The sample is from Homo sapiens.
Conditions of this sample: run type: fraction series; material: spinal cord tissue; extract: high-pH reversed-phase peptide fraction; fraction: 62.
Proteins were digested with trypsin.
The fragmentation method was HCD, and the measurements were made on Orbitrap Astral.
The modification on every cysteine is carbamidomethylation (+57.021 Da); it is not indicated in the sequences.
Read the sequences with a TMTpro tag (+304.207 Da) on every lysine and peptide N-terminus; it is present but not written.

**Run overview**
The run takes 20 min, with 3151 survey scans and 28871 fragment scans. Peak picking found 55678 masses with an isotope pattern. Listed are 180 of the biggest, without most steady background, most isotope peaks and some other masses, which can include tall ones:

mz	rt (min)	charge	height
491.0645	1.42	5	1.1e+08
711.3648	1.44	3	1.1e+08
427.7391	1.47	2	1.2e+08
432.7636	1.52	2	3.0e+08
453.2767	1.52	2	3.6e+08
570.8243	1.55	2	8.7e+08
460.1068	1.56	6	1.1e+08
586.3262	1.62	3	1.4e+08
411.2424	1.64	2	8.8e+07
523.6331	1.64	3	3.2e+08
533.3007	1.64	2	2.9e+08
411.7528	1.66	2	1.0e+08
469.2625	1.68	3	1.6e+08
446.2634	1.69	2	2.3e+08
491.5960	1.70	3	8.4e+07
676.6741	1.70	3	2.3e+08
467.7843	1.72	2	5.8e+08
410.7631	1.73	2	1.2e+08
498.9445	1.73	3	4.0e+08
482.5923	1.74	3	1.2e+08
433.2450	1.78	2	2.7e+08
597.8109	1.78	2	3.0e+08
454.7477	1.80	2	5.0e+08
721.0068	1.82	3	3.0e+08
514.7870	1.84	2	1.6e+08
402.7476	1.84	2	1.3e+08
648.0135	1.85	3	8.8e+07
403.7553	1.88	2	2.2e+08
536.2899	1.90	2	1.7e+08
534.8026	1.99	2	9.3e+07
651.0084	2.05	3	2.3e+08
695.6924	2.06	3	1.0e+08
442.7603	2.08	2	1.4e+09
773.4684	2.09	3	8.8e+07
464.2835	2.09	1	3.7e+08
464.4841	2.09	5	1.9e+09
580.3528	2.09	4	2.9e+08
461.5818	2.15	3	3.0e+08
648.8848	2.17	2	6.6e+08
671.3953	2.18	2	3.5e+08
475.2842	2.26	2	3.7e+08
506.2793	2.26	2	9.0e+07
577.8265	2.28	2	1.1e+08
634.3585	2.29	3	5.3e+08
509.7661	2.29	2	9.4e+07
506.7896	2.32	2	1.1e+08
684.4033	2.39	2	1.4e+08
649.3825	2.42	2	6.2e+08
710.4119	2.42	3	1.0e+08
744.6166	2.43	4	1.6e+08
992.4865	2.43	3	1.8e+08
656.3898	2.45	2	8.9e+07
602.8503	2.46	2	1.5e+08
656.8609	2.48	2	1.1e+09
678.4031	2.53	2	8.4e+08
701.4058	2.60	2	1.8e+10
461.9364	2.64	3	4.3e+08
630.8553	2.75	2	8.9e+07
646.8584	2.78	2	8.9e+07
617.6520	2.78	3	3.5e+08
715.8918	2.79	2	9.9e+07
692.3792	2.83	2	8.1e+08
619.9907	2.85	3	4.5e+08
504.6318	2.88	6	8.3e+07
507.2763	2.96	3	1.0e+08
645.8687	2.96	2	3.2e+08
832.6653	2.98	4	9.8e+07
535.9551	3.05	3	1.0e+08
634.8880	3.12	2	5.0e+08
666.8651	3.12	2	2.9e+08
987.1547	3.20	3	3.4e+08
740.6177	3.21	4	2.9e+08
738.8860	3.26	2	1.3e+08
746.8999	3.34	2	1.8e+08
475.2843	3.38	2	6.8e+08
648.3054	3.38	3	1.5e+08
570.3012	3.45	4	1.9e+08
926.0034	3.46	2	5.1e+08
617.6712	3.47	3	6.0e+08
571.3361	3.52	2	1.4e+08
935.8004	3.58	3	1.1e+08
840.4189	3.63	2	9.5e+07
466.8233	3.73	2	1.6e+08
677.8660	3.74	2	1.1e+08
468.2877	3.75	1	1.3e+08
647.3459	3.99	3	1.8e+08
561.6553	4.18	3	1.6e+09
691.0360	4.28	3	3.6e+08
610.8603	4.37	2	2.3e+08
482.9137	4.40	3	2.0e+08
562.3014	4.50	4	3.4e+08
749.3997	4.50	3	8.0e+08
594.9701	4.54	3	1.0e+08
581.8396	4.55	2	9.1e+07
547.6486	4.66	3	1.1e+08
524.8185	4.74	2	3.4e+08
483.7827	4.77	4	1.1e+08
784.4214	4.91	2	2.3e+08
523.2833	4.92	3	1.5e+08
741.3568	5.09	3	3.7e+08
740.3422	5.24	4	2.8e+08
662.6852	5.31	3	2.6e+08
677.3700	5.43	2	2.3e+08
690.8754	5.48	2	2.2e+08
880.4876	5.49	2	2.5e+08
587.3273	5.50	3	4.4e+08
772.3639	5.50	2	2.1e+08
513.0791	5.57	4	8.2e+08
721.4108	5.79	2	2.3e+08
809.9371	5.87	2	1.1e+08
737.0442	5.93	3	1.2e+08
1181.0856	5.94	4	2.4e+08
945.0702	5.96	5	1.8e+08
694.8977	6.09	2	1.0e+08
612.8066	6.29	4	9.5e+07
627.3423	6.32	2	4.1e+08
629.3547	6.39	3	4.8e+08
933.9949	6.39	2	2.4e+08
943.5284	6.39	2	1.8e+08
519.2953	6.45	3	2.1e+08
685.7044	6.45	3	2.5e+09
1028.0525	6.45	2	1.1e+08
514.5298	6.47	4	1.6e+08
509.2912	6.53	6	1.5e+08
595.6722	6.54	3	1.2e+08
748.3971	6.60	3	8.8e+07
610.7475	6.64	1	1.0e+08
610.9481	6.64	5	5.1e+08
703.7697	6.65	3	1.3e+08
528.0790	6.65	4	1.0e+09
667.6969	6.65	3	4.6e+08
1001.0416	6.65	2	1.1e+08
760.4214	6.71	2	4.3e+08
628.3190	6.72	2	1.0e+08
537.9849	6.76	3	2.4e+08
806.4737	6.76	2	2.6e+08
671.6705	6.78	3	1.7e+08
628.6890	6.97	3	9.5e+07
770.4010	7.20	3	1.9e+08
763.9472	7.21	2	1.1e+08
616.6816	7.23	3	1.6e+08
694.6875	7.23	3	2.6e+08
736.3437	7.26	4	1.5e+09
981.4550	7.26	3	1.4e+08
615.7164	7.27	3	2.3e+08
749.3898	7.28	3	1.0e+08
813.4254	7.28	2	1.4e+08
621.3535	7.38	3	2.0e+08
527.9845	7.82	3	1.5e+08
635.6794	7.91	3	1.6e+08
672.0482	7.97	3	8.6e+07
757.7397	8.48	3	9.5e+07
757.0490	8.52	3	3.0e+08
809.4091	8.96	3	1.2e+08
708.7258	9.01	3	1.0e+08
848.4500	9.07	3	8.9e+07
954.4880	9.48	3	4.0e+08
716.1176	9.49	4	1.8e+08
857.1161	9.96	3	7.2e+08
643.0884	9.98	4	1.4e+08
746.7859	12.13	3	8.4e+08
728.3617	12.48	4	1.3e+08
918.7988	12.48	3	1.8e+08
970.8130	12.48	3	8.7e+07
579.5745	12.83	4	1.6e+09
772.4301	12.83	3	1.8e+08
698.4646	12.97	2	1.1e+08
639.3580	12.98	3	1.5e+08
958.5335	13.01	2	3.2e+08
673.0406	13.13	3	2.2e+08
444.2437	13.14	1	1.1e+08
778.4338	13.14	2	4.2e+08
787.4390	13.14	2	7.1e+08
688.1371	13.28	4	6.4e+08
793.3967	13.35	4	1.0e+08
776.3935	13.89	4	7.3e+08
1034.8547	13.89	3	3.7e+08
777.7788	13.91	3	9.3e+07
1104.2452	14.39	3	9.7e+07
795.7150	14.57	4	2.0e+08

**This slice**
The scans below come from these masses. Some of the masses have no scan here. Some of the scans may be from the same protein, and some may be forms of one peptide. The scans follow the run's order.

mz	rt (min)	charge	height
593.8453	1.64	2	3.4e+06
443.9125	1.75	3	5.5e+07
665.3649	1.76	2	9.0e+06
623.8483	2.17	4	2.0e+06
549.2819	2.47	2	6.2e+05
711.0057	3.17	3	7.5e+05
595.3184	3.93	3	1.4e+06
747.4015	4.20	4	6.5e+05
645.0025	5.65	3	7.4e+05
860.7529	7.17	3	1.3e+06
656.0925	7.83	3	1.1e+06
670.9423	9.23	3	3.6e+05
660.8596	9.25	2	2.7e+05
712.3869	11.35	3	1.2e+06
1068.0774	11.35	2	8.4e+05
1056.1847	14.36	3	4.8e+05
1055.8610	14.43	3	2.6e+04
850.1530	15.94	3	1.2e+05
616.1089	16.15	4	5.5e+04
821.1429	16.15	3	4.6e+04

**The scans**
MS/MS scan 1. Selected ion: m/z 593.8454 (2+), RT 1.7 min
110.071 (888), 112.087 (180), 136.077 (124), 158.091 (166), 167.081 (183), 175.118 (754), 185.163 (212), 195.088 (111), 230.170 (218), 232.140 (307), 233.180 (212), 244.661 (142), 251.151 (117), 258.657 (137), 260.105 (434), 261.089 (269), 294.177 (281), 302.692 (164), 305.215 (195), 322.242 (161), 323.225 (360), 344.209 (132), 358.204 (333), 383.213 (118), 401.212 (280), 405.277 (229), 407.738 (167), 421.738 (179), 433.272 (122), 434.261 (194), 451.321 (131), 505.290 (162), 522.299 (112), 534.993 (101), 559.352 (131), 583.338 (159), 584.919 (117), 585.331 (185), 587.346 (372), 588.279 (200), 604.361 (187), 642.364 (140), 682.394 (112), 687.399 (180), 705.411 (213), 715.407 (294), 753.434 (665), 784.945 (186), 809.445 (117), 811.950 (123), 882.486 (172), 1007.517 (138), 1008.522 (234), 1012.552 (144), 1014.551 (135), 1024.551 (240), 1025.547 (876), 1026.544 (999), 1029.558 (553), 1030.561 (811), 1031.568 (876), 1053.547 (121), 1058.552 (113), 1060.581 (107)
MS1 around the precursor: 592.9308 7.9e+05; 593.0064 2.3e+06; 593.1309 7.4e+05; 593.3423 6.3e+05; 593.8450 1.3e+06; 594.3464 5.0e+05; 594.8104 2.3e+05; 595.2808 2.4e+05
Top hit: EAVTHIGR [near certain, 99%]
Protein: Eukaryotic translation initiation factor 4E (EIF4E, P06730)
Fragment annotation: 110.071: immonium H; 112.087: immonium R-NH3; 158.091: y1-NH3; 175.118: y1; 232.140: y2; 305.215: intact tag; 421.738: b5++; 434.261: b1; 505.290: b2; 583.338: y5; 585.331: parent-NH3++; 604.361: b3; 682.394: y6; 687.399: b4-H2O; 705.411: b4; 753.434: y7

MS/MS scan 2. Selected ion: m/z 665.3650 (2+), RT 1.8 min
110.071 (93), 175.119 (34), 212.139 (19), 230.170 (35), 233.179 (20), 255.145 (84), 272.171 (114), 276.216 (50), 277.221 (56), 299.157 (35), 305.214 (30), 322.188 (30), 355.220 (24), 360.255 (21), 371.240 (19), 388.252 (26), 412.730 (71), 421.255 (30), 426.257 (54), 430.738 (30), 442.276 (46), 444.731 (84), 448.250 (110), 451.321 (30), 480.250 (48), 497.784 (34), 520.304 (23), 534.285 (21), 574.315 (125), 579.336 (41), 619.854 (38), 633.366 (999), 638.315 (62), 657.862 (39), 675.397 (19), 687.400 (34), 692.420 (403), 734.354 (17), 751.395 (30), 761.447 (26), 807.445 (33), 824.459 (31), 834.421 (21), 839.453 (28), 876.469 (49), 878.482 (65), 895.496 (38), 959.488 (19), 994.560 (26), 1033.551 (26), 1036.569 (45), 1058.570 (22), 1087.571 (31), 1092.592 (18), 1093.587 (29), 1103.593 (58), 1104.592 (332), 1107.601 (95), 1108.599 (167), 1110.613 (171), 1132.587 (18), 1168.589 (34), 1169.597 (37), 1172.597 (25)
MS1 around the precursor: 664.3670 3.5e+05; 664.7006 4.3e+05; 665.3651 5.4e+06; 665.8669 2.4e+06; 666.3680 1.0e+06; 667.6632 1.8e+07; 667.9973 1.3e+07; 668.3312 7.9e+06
Top hit: M[+15.9949]ADLHAVPR [near certain, 99%]
Protein: Dihydropyrimidinase-related protein 3 (DPYSL3, Q14195)
Fragment annotation: 110.071: immonium H; 175.119: y1; 255.145: y2-NH3; 272.171: y2; 305.214: intact tag; 322.188: LHA internal; 371.240: y3; 421.255: LHAV internal; 430.738: y8-H2O++; 442.276: y4; 444.731: b5++; 480.250: b6++; 574.315: b3-CH4SO; 579.336: y5; 633.366: parent-CH4SO++; 638.315: b3; 675.397: y6-NH3; 687.400: b4-CH4SO; 692.420: y6; 751.395: b4; 807.445: y7; 824.459: b5-CH4SO; 878.482: y8; 895.496: b6-CH4SO; 959.488: b6; 994.560: b7-CH4SO; 1058.570: b7

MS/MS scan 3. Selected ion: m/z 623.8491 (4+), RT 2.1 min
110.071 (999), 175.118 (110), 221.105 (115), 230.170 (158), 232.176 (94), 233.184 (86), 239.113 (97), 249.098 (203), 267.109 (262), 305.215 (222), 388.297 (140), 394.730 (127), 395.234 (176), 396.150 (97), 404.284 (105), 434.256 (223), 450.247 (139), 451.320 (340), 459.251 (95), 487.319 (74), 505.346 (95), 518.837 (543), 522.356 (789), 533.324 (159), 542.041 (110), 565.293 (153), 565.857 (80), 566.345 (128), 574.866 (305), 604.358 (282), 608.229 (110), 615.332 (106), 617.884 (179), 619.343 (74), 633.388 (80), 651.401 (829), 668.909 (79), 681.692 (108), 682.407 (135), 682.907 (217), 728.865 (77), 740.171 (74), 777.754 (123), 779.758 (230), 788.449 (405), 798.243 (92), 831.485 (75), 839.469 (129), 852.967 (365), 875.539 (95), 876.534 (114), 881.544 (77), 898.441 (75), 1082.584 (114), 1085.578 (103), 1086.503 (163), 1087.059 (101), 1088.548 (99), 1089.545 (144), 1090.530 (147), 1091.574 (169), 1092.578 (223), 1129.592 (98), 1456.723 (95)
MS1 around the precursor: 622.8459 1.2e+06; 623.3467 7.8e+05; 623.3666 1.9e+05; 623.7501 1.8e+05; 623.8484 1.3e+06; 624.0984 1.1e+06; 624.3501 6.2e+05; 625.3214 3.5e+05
Top hit: EVAKPTEPDEHEAK [near certain, 99%]
Protein: Protein TANC1 (TANC1, Q9C0D5)
Fragment annotation: 110.071: immonium H; 239.113: EH-CO internal; 249.098: EH-H2O internal; 267.109: EH internal; 305.215: intact tag; 394.730: y4++; 396.150: EHE internal; 434.256: b1; 450.247: y5-H2O++; 451.320: y1; 459.251: y5++; 518.837: b4++; 522.356: y2; 533.324: b2; 565.293: y7++; 604.358: b3; 608.229: PDEHE internal; 617.884: b6++; 619.343: parent-H2O++++; 633.388: y3-H2O; 651.401: y3; 682.407: b7++; 682.907: b7++ 13C; 728.865: y10++; 788.449: y4; 852.967: b10++; 1129.592: y7; 1456.723: y10

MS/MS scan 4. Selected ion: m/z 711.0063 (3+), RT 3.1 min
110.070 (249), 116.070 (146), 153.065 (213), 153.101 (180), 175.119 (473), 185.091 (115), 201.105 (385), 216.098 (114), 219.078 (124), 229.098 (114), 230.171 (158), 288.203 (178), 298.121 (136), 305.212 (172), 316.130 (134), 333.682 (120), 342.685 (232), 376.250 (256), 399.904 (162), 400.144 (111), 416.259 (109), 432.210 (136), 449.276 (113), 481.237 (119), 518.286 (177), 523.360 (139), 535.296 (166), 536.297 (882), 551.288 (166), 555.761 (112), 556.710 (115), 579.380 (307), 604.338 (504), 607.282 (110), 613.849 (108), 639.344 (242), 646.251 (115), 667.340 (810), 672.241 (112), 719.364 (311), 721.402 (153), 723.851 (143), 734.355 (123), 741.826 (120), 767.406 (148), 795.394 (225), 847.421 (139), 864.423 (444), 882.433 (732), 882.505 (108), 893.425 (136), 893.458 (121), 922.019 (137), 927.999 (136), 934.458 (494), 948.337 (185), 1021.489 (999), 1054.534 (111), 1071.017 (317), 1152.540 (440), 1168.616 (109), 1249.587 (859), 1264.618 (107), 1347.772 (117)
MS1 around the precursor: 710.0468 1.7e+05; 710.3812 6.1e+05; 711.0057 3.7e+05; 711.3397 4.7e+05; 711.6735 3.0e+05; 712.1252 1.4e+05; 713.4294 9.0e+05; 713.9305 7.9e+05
Top hit: SGSMQSPMSSQDTSQLR [near certain, 99%]
Protein: von Willebrand factor A domain-containing protein 5A (VWA5A, O00534)
Fragment annotation: 175.119: y1; 185.091: SP internal; 201.105: PM-CO internal; 216.098: QS internal; 219.078: SM internal; 229.098: PM internal; 288.203: y2; 298.121: SPM-H2O internal; 305.212: intact tag; 316.130: SPM internal; 416.259: y3; 449.276: b2; 518.286: b3-H2O; 536.297: b3; 604.338: y5; 639.344: a4; 646.251: PMSSQD internal; 667.340: b4; 719.364: y6; 767.406: a5; 795.394: b5; 847.421: y7; 864.423: b6-H2O; 882.433: b6; 934.458: y8; 1021.489: y9; 1152.540: y10; 1249.587: y11

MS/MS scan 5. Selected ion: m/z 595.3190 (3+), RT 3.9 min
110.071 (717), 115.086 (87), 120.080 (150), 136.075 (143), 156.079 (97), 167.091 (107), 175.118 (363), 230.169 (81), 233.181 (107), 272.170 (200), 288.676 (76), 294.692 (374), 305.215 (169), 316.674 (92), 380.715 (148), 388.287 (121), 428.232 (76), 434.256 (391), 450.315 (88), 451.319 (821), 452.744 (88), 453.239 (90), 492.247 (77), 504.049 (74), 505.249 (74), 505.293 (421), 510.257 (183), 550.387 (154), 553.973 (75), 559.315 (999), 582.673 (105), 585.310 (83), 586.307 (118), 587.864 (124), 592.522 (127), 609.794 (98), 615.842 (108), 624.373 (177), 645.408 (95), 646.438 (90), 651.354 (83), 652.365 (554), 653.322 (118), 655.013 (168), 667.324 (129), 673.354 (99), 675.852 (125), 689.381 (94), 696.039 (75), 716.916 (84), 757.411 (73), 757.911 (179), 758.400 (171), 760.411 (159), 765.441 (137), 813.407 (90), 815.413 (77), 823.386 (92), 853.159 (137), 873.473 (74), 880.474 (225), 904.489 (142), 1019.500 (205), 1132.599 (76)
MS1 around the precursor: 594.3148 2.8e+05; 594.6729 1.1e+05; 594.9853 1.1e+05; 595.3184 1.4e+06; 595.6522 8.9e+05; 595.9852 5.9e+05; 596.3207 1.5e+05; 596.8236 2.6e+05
Top hit: EAFLN[+0.9840]GSDGHK [near certain, 99%]
Protein: Cell adhesion molecule 4 (CADM4, Q8NFZ8)
Fragment annotation: 110.071: immonium H; 120.080: immonium F; 294.692: y2++; 305.215: intact tag; 380.715: y4++; 434.256: b1; 451.319: y1; 452.744: y6++; 505.293: b2; 510.257: y7++; 624.373: a3; 645.408: y3; 652.365: b3; 667.324: b10++; 675.852: y10++; 765.441: b4; 880.474: b5; 904.489: y6; 1019.500: y7; 1132.599: y8

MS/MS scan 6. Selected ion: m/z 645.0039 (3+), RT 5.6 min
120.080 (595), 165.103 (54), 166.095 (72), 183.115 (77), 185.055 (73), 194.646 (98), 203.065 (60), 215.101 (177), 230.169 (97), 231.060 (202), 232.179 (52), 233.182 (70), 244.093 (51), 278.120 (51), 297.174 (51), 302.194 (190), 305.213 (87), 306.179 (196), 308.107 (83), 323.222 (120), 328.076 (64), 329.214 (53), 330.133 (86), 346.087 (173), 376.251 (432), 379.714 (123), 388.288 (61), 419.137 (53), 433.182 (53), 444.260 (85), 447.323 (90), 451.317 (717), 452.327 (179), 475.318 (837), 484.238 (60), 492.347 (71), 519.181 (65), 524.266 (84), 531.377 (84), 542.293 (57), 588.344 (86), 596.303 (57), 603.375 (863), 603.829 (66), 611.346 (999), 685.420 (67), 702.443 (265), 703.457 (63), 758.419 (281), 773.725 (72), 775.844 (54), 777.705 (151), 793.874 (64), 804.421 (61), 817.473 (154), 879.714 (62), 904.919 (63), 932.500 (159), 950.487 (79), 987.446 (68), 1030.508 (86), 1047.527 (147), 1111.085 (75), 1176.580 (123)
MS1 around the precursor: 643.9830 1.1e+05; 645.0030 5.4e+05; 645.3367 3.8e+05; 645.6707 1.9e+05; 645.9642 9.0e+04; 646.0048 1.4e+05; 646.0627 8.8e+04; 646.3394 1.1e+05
Top hit: AVQVDDDQFCK [near certain, 99%]
Protein: Suppressor of IKBKE 1 (SIKE1, Q9BRV8)
Fragment annotation: 120.080: immonium F; 203.065: DD-CO internal; 215.101: VD internal; 231.060: DD internal; 244.093: DQ internal; 305.213: intact tag; 306.179: y2++; 308.107: FC internal; 346.087: DDD internal; 376.251: b1; 379.714: y3++; 447.323: a2; 451.317: y1; 475.318: b2; 603.375: b3; 611.346: y2; 685.420: b4-NH3; 702.443: b4; 758.419: y3; 817.473: b5; 932.500: b6; 1030.508: b7-NH3; 1047.527: b7

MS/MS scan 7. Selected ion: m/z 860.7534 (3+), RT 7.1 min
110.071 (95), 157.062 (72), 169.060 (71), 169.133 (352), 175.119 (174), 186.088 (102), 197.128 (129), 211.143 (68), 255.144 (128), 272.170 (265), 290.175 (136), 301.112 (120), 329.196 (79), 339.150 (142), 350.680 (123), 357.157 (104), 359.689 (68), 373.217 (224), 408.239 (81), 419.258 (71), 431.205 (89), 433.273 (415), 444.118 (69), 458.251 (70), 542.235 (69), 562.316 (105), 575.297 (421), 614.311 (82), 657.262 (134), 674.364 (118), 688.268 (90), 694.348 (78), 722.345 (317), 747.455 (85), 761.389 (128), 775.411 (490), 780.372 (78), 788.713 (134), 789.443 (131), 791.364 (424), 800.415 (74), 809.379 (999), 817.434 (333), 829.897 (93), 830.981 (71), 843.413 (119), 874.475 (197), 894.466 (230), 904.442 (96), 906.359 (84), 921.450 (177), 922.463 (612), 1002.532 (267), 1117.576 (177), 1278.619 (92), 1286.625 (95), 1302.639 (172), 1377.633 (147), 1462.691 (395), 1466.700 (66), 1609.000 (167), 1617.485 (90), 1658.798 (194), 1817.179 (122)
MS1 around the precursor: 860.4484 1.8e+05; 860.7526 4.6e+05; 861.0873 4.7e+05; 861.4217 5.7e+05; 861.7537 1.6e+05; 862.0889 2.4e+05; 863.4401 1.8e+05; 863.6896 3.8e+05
Top hit: QECSIPVCGQDQVTVAMTPR [near certain, 99%]
Protein: Prothrombin (F2, P00734)
Fragment annotation: 169.133: PV-CO internal; 175.119: y1; 186.088: GQ internal; 197.128: PV internal; 211.143: IP internal; 255.144: y2-NH3; 272.170: y2; 301.112: GQD internal; 357.157: PVC internal; 373.217: y3; 433.273: b1; 542.235: PVCGQ internal; 562.316: b2; 575.297: y5; 614.311: y11-H2O++; 657.262: PVCGQD internal; 674.364: y6; 694.348: a3; 722.345: b3; 775.411: y7; 791.364: b4-H2O; 809.379: b4; 829.897: y15++; 874.475: y8; 894.466: a5; 904.442: b5-H2O; 921.450: y17-NH3++; 922.463: b5; 1002.532: y9; 1117.576: y10; 1278.619: b8; 1302.639: y12; 1462.691: y13; 1658.798: y15

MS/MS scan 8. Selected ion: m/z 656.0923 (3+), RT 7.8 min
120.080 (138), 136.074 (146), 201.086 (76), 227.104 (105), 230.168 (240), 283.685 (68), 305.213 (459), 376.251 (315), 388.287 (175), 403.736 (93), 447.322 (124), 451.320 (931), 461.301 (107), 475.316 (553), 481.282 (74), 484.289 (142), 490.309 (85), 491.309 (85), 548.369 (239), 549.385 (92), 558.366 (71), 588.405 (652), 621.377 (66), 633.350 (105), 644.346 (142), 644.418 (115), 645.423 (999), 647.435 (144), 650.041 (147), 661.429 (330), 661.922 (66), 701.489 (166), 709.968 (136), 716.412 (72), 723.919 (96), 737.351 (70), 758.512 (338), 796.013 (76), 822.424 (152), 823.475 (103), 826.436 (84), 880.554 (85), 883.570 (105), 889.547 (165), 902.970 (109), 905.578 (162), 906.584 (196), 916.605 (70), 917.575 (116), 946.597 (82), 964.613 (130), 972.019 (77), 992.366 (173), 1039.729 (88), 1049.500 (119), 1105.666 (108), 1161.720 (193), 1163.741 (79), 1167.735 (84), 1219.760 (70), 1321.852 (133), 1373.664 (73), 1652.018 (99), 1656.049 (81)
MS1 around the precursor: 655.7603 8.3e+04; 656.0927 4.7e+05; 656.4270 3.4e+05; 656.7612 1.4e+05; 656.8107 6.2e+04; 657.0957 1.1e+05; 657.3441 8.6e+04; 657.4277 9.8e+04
Top hit: AVLIGMKPPK [near certain, 99%]
Protein: La-related protein 6 (LARP6, Q9BRS8)
Fragment annotation: 305.213: intact tag; 376.251: b1; 447.322: a2; 451.320: y1; 475.316: b2; 548.369: y2; 588.405: b3; 645.423: y3; 661.429: b7++; 701.489: b4; 758.512: b5; 796.013: y9++; 889.547: b6; 1321.852: b7

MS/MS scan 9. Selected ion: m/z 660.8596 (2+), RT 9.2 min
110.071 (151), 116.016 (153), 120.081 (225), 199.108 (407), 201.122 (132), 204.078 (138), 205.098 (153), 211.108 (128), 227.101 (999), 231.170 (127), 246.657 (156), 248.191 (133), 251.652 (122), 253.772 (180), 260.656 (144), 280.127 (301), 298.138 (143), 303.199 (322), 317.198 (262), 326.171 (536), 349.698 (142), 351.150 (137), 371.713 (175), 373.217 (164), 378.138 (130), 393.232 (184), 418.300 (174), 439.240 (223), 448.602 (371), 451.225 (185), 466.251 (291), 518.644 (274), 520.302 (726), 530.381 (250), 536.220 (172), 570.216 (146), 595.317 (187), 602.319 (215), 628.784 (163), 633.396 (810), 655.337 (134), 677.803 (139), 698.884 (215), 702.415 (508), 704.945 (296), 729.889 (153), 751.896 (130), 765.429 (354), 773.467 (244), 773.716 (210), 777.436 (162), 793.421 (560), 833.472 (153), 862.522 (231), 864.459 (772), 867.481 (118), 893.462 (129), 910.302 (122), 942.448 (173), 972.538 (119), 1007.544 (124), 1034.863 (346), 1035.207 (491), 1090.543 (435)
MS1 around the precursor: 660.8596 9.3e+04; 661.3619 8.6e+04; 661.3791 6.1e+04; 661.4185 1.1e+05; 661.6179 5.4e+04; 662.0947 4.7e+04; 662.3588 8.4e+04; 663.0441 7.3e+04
Top hit: NTLCAPEVI [very likely, 95%]
Protein: FAS-associated factor 2 (FAF2, Q96CS3)
Fragment annotation: 231.170: y2; 280.127: APE-H2O internal; 298.138: APE internal; 326.171: PEV internal; 520.302: b2; 633.396: b3; 765.429: a4; 793.421: b4; 864.459: b5; 1090.543: b7

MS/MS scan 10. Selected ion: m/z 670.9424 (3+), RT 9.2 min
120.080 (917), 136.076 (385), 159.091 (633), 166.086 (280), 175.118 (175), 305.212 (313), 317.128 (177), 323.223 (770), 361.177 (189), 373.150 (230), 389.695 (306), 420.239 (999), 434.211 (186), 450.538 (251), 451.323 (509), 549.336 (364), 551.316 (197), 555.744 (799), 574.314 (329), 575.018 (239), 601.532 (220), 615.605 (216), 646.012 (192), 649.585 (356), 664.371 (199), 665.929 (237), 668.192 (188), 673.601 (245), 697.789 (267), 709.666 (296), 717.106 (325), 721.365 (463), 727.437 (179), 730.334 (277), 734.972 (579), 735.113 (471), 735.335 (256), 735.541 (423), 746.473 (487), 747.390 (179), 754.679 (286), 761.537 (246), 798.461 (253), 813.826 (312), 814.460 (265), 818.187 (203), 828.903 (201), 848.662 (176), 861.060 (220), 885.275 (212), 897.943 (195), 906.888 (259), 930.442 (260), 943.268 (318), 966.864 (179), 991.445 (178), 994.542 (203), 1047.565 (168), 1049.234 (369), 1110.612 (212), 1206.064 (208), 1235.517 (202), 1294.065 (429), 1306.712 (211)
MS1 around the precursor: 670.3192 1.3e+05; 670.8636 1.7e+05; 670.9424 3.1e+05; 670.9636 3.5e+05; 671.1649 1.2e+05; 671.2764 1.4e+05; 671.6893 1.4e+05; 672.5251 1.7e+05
Top hit: DPGM[+15.9949]GAM[+15.9949]GGMGGGMGGGMF [toss-up, 50%]
Protein: 60 kDa heat shock protein, mitochondrial (HSPD1, P10809), if the peptide is right
Fragment annotation: 120.080: immonium F; 166.086: y1; 305.212: intact tag; 420.239: b1; 574.314: b3; 721.365: b4

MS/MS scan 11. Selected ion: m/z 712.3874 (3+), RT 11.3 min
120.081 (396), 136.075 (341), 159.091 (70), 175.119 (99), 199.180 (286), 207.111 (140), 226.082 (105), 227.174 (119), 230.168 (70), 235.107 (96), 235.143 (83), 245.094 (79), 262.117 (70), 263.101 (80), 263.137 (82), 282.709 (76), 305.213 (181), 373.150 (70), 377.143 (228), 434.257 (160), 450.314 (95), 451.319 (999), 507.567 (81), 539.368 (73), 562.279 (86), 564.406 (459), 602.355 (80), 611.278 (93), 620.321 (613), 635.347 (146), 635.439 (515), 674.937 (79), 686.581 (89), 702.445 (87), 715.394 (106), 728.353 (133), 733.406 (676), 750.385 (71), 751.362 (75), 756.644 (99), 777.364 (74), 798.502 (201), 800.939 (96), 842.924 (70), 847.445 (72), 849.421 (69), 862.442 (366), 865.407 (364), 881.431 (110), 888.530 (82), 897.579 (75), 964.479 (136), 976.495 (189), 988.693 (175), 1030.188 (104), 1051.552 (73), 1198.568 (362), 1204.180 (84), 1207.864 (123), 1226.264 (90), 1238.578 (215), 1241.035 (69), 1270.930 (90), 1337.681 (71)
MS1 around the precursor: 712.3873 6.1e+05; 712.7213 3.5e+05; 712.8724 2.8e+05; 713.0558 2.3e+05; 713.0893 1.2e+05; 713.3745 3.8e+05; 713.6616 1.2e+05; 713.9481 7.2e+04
Top hit: EEGIENFDVYAIK [near certain, 99%]
Protein: Hydroxysteroid dehydrogenase-like protein 2 (HSDL2, Q6YN16)
Fragment annotation: 120.081: immonium F; 136.075: immonium Y; 207.111: YA-CO internal; 235.107: YA internal; 235.143: VY-CO internal; 262.117: NF internal; 263.101: FD internal; 263.137: VY internal; 282.709: y2++; 305.213: intact tag; 377.143: NFD internal; 434.257: b1; 451.319: y1; 564.406: y2; 620.321: b3; 635.439: y3; 715.394: b4-H2O; 733.406: b4; 798.502: y4; 862.442: b5; 897.579: y5; 976.495: b6; 1238.578: b8; 1337.681: b9

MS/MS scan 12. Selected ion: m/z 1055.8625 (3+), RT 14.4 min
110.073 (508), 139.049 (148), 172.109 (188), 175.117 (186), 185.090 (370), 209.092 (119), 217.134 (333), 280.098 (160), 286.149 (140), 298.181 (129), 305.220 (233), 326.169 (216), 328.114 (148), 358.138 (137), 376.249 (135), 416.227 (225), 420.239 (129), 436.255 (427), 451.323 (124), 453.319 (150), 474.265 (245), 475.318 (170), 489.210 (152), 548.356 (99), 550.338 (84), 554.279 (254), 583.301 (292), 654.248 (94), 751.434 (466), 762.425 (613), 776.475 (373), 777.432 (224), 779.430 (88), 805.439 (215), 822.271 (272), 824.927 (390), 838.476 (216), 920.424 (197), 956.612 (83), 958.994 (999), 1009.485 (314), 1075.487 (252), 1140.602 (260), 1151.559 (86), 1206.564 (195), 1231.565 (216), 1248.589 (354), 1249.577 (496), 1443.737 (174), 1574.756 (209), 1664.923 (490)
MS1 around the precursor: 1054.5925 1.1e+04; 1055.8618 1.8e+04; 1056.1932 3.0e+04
Top hit: AVTDACSLQPDIDLLPFGDQTEIGER as its M+1 isotope [very likely, 90%]
Protein: ATP-binding cassette sub-family C member 9 (ABCC9, O60706)
Fragment annotation: 175.117: y1; 286.149: y2-H2O; 376.249: b1; 474.265: y4; 475.318: b2; 762.425: b5; 1009.485: b7; 1231.565: y11-NH3; 1248.589: y11

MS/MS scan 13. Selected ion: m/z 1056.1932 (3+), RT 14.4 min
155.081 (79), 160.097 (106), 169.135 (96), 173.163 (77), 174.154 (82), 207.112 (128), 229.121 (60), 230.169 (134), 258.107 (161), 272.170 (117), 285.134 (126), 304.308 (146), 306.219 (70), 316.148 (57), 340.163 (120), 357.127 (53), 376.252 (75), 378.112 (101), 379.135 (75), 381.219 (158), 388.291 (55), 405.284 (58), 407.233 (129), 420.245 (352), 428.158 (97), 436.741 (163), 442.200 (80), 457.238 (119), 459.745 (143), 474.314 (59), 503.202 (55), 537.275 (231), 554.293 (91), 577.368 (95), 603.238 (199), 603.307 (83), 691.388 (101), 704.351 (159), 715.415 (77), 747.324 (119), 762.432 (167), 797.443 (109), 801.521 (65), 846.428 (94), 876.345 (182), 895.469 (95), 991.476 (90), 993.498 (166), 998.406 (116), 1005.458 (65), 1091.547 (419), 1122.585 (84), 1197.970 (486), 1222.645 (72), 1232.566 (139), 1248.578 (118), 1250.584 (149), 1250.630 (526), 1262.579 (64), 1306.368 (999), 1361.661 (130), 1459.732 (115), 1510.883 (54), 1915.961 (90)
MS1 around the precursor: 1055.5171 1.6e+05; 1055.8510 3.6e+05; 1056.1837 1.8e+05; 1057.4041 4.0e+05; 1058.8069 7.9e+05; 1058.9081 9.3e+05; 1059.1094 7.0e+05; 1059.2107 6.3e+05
Top hit: AVTDACSLQPDIDLLPFGDQTEIGER as its M+2 isotope [very likely, 90%]
Protein: ATP-binding cassette sub-family C member 9 (ABCC9, O60706)
Fragment annotation: 229.121: y4-NH3++; 376.252: b1; 457.238: y4-NH3; 603.307: y5; 691.388: b4; 704.351: y6; 762.432: b5; 991.476: b7-H2O; 1122.585: b8; 1248.578: y11; 1250.630: b9; 1361.661: y12

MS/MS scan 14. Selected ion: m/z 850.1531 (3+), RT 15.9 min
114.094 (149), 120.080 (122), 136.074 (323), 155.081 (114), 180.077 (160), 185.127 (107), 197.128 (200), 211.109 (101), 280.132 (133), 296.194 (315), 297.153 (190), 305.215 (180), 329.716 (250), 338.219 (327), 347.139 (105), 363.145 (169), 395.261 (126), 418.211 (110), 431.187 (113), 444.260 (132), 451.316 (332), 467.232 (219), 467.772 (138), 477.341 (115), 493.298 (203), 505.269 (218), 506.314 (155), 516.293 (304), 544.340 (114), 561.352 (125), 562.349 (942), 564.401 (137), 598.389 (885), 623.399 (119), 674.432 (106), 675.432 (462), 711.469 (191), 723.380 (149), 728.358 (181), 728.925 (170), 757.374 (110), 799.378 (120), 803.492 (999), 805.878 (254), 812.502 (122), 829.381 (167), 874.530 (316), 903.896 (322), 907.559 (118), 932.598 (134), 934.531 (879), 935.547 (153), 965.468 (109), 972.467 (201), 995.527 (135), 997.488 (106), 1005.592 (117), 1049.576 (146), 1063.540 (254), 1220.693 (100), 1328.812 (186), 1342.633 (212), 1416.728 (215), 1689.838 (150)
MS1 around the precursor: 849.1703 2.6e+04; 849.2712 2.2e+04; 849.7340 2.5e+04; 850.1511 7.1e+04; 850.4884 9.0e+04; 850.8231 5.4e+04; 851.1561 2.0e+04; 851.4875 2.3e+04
Top hit: SLGLQMPVVVQSMYIFK [near certain, 99%]
Protein: Phytanoyl-CoA dioxygenase domain-containing protein 1 (PHYHD1, Q5SRE7)
Fragment annotation: 120.080: immonium F; 136.074: immonium Y; 197.128: PV internal; 296.194: PVV internal; 305.215: intact tag; 347.139: QSM internal; 395.261: PVVV internal; 451.316: y1; 477.341: a2; 544.340: b3-H2O; 562.349: b3; 598.389: y2; 675.432: b4; 711.469: y3; 803.492: b5; 874.530: y4; 934.531: b6

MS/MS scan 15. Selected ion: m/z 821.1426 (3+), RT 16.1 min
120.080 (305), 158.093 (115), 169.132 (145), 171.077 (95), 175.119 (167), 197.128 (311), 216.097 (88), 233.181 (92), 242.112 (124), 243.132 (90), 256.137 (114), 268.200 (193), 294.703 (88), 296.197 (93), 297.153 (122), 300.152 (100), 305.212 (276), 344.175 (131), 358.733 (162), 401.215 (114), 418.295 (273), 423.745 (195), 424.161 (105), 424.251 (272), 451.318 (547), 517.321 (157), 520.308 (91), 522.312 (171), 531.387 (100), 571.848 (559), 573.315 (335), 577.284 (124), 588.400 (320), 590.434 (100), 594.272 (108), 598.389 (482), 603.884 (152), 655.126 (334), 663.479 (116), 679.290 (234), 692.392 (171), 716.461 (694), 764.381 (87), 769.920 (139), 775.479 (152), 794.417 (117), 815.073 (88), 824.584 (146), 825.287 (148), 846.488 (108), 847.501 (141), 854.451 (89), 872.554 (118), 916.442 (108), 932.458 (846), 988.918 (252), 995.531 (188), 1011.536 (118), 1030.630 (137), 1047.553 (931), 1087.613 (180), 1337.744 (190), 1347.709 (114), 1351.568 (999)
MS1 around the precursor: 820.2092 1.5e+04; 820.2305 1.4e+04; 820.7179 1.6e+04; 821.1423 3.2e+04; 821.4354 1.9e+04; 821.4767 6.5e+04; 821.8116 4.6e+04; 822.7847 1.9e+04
Compared with scan 14, this peptide measures about 87.03 Da lighter. The peaks in common include scan 14's y1 and y2. Moved by the same mass: that scan's b4 to 588.400 (b3 here), b5 to 716.461 (b4 here), b6 to 847.501 (b5 here).
Top hit: LGLQMPVVVQSMYIFK [very likely, 90%]
Protein: Phytanoyl-CoA dioxygenase domain-containing protein 1 (PHYHD1, Q5SRE7)
Fragment annotation: 120.080: immonium F; 305.212: intact tag; 418.295: b1; 451.318: y1; 588.400: b3; 598.389: y2; 716.461: b4; 847.501: b5

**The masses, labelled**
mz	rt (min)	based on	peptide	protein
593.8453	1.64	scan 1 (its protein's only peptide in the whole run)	EAVTHIGR	EIF4E (rests on one peptide)
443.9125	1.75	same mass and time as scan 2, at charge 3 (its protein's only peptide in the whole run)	M[+15.9949]ADLHAVPR	DPYSL3 (rests on one peptide)
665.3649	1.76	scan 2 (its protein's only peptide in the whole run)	M[+15.9949]ADLHAVPR	DPYSL3 (rests on one peptide)
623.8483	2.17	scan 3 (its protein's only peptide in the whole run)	EVAKPTEPDEHEAK	TANC1 (rests on one peptide)
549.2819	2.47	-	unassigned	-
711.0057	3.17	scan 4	SGSMQSPMSSQDTSQLR	VWA5A
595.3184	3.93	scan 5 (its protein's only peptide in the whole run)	EAFLN[+0.9840]GSDGHK	CADM4 (rests on one peptide)
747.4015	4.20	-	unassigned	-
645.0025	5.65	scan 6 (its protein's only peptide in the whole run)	AVQVDDDQFCK	SIKE1 (rests on one peptide)
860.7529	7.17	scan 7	QECSIPVCGQDQVTVAMTPR	F2
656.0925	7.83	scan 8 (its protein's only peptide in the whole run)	AVLIGMKPPK	LARP6 (rests on one peptide)
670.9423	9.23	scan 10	DPGM[+15.9949]GAM[+15.9949]GGMGGGMGGGMF (only a guess)	HSPD1, if the peptide is right
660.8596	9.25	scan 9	NTLCAPEVI	FAF2
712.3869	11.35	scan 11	EEGIENFDVYAIK	HSDL2
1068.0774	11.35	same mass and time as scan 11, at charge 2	EEGIENFDVYAIK	HSDL2
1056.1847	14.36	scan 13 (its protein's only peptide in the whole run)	AVTDACSLQPDIDLLPFGDQTEIGER as its M+2 isotope	ABCC9 (rests on one peptide)
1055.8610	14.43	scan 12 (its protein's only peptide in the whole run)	AVTDACSLQPDIDLLPFGDQTEIGER as its M+1 isotope	ABCC9 (rests on one peptide)
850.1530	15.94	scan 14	SLGLQMPVVVQSMYIFK	PHYHD1
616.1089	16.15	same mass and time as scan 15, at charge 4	LGLQMPVVVQSMYIFK	PHYHD1
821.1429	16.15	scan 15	LGLQMPVVVQSMYIFK	PHYHD1

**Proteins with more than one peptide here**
- Scans 14 and 15: 2 peptides of Phytanoyl-CoA dioxygenase domain-containing protein 1 (PHYHD1, Q5SRE7). These scans cover residues 129-145 of its 291 residues.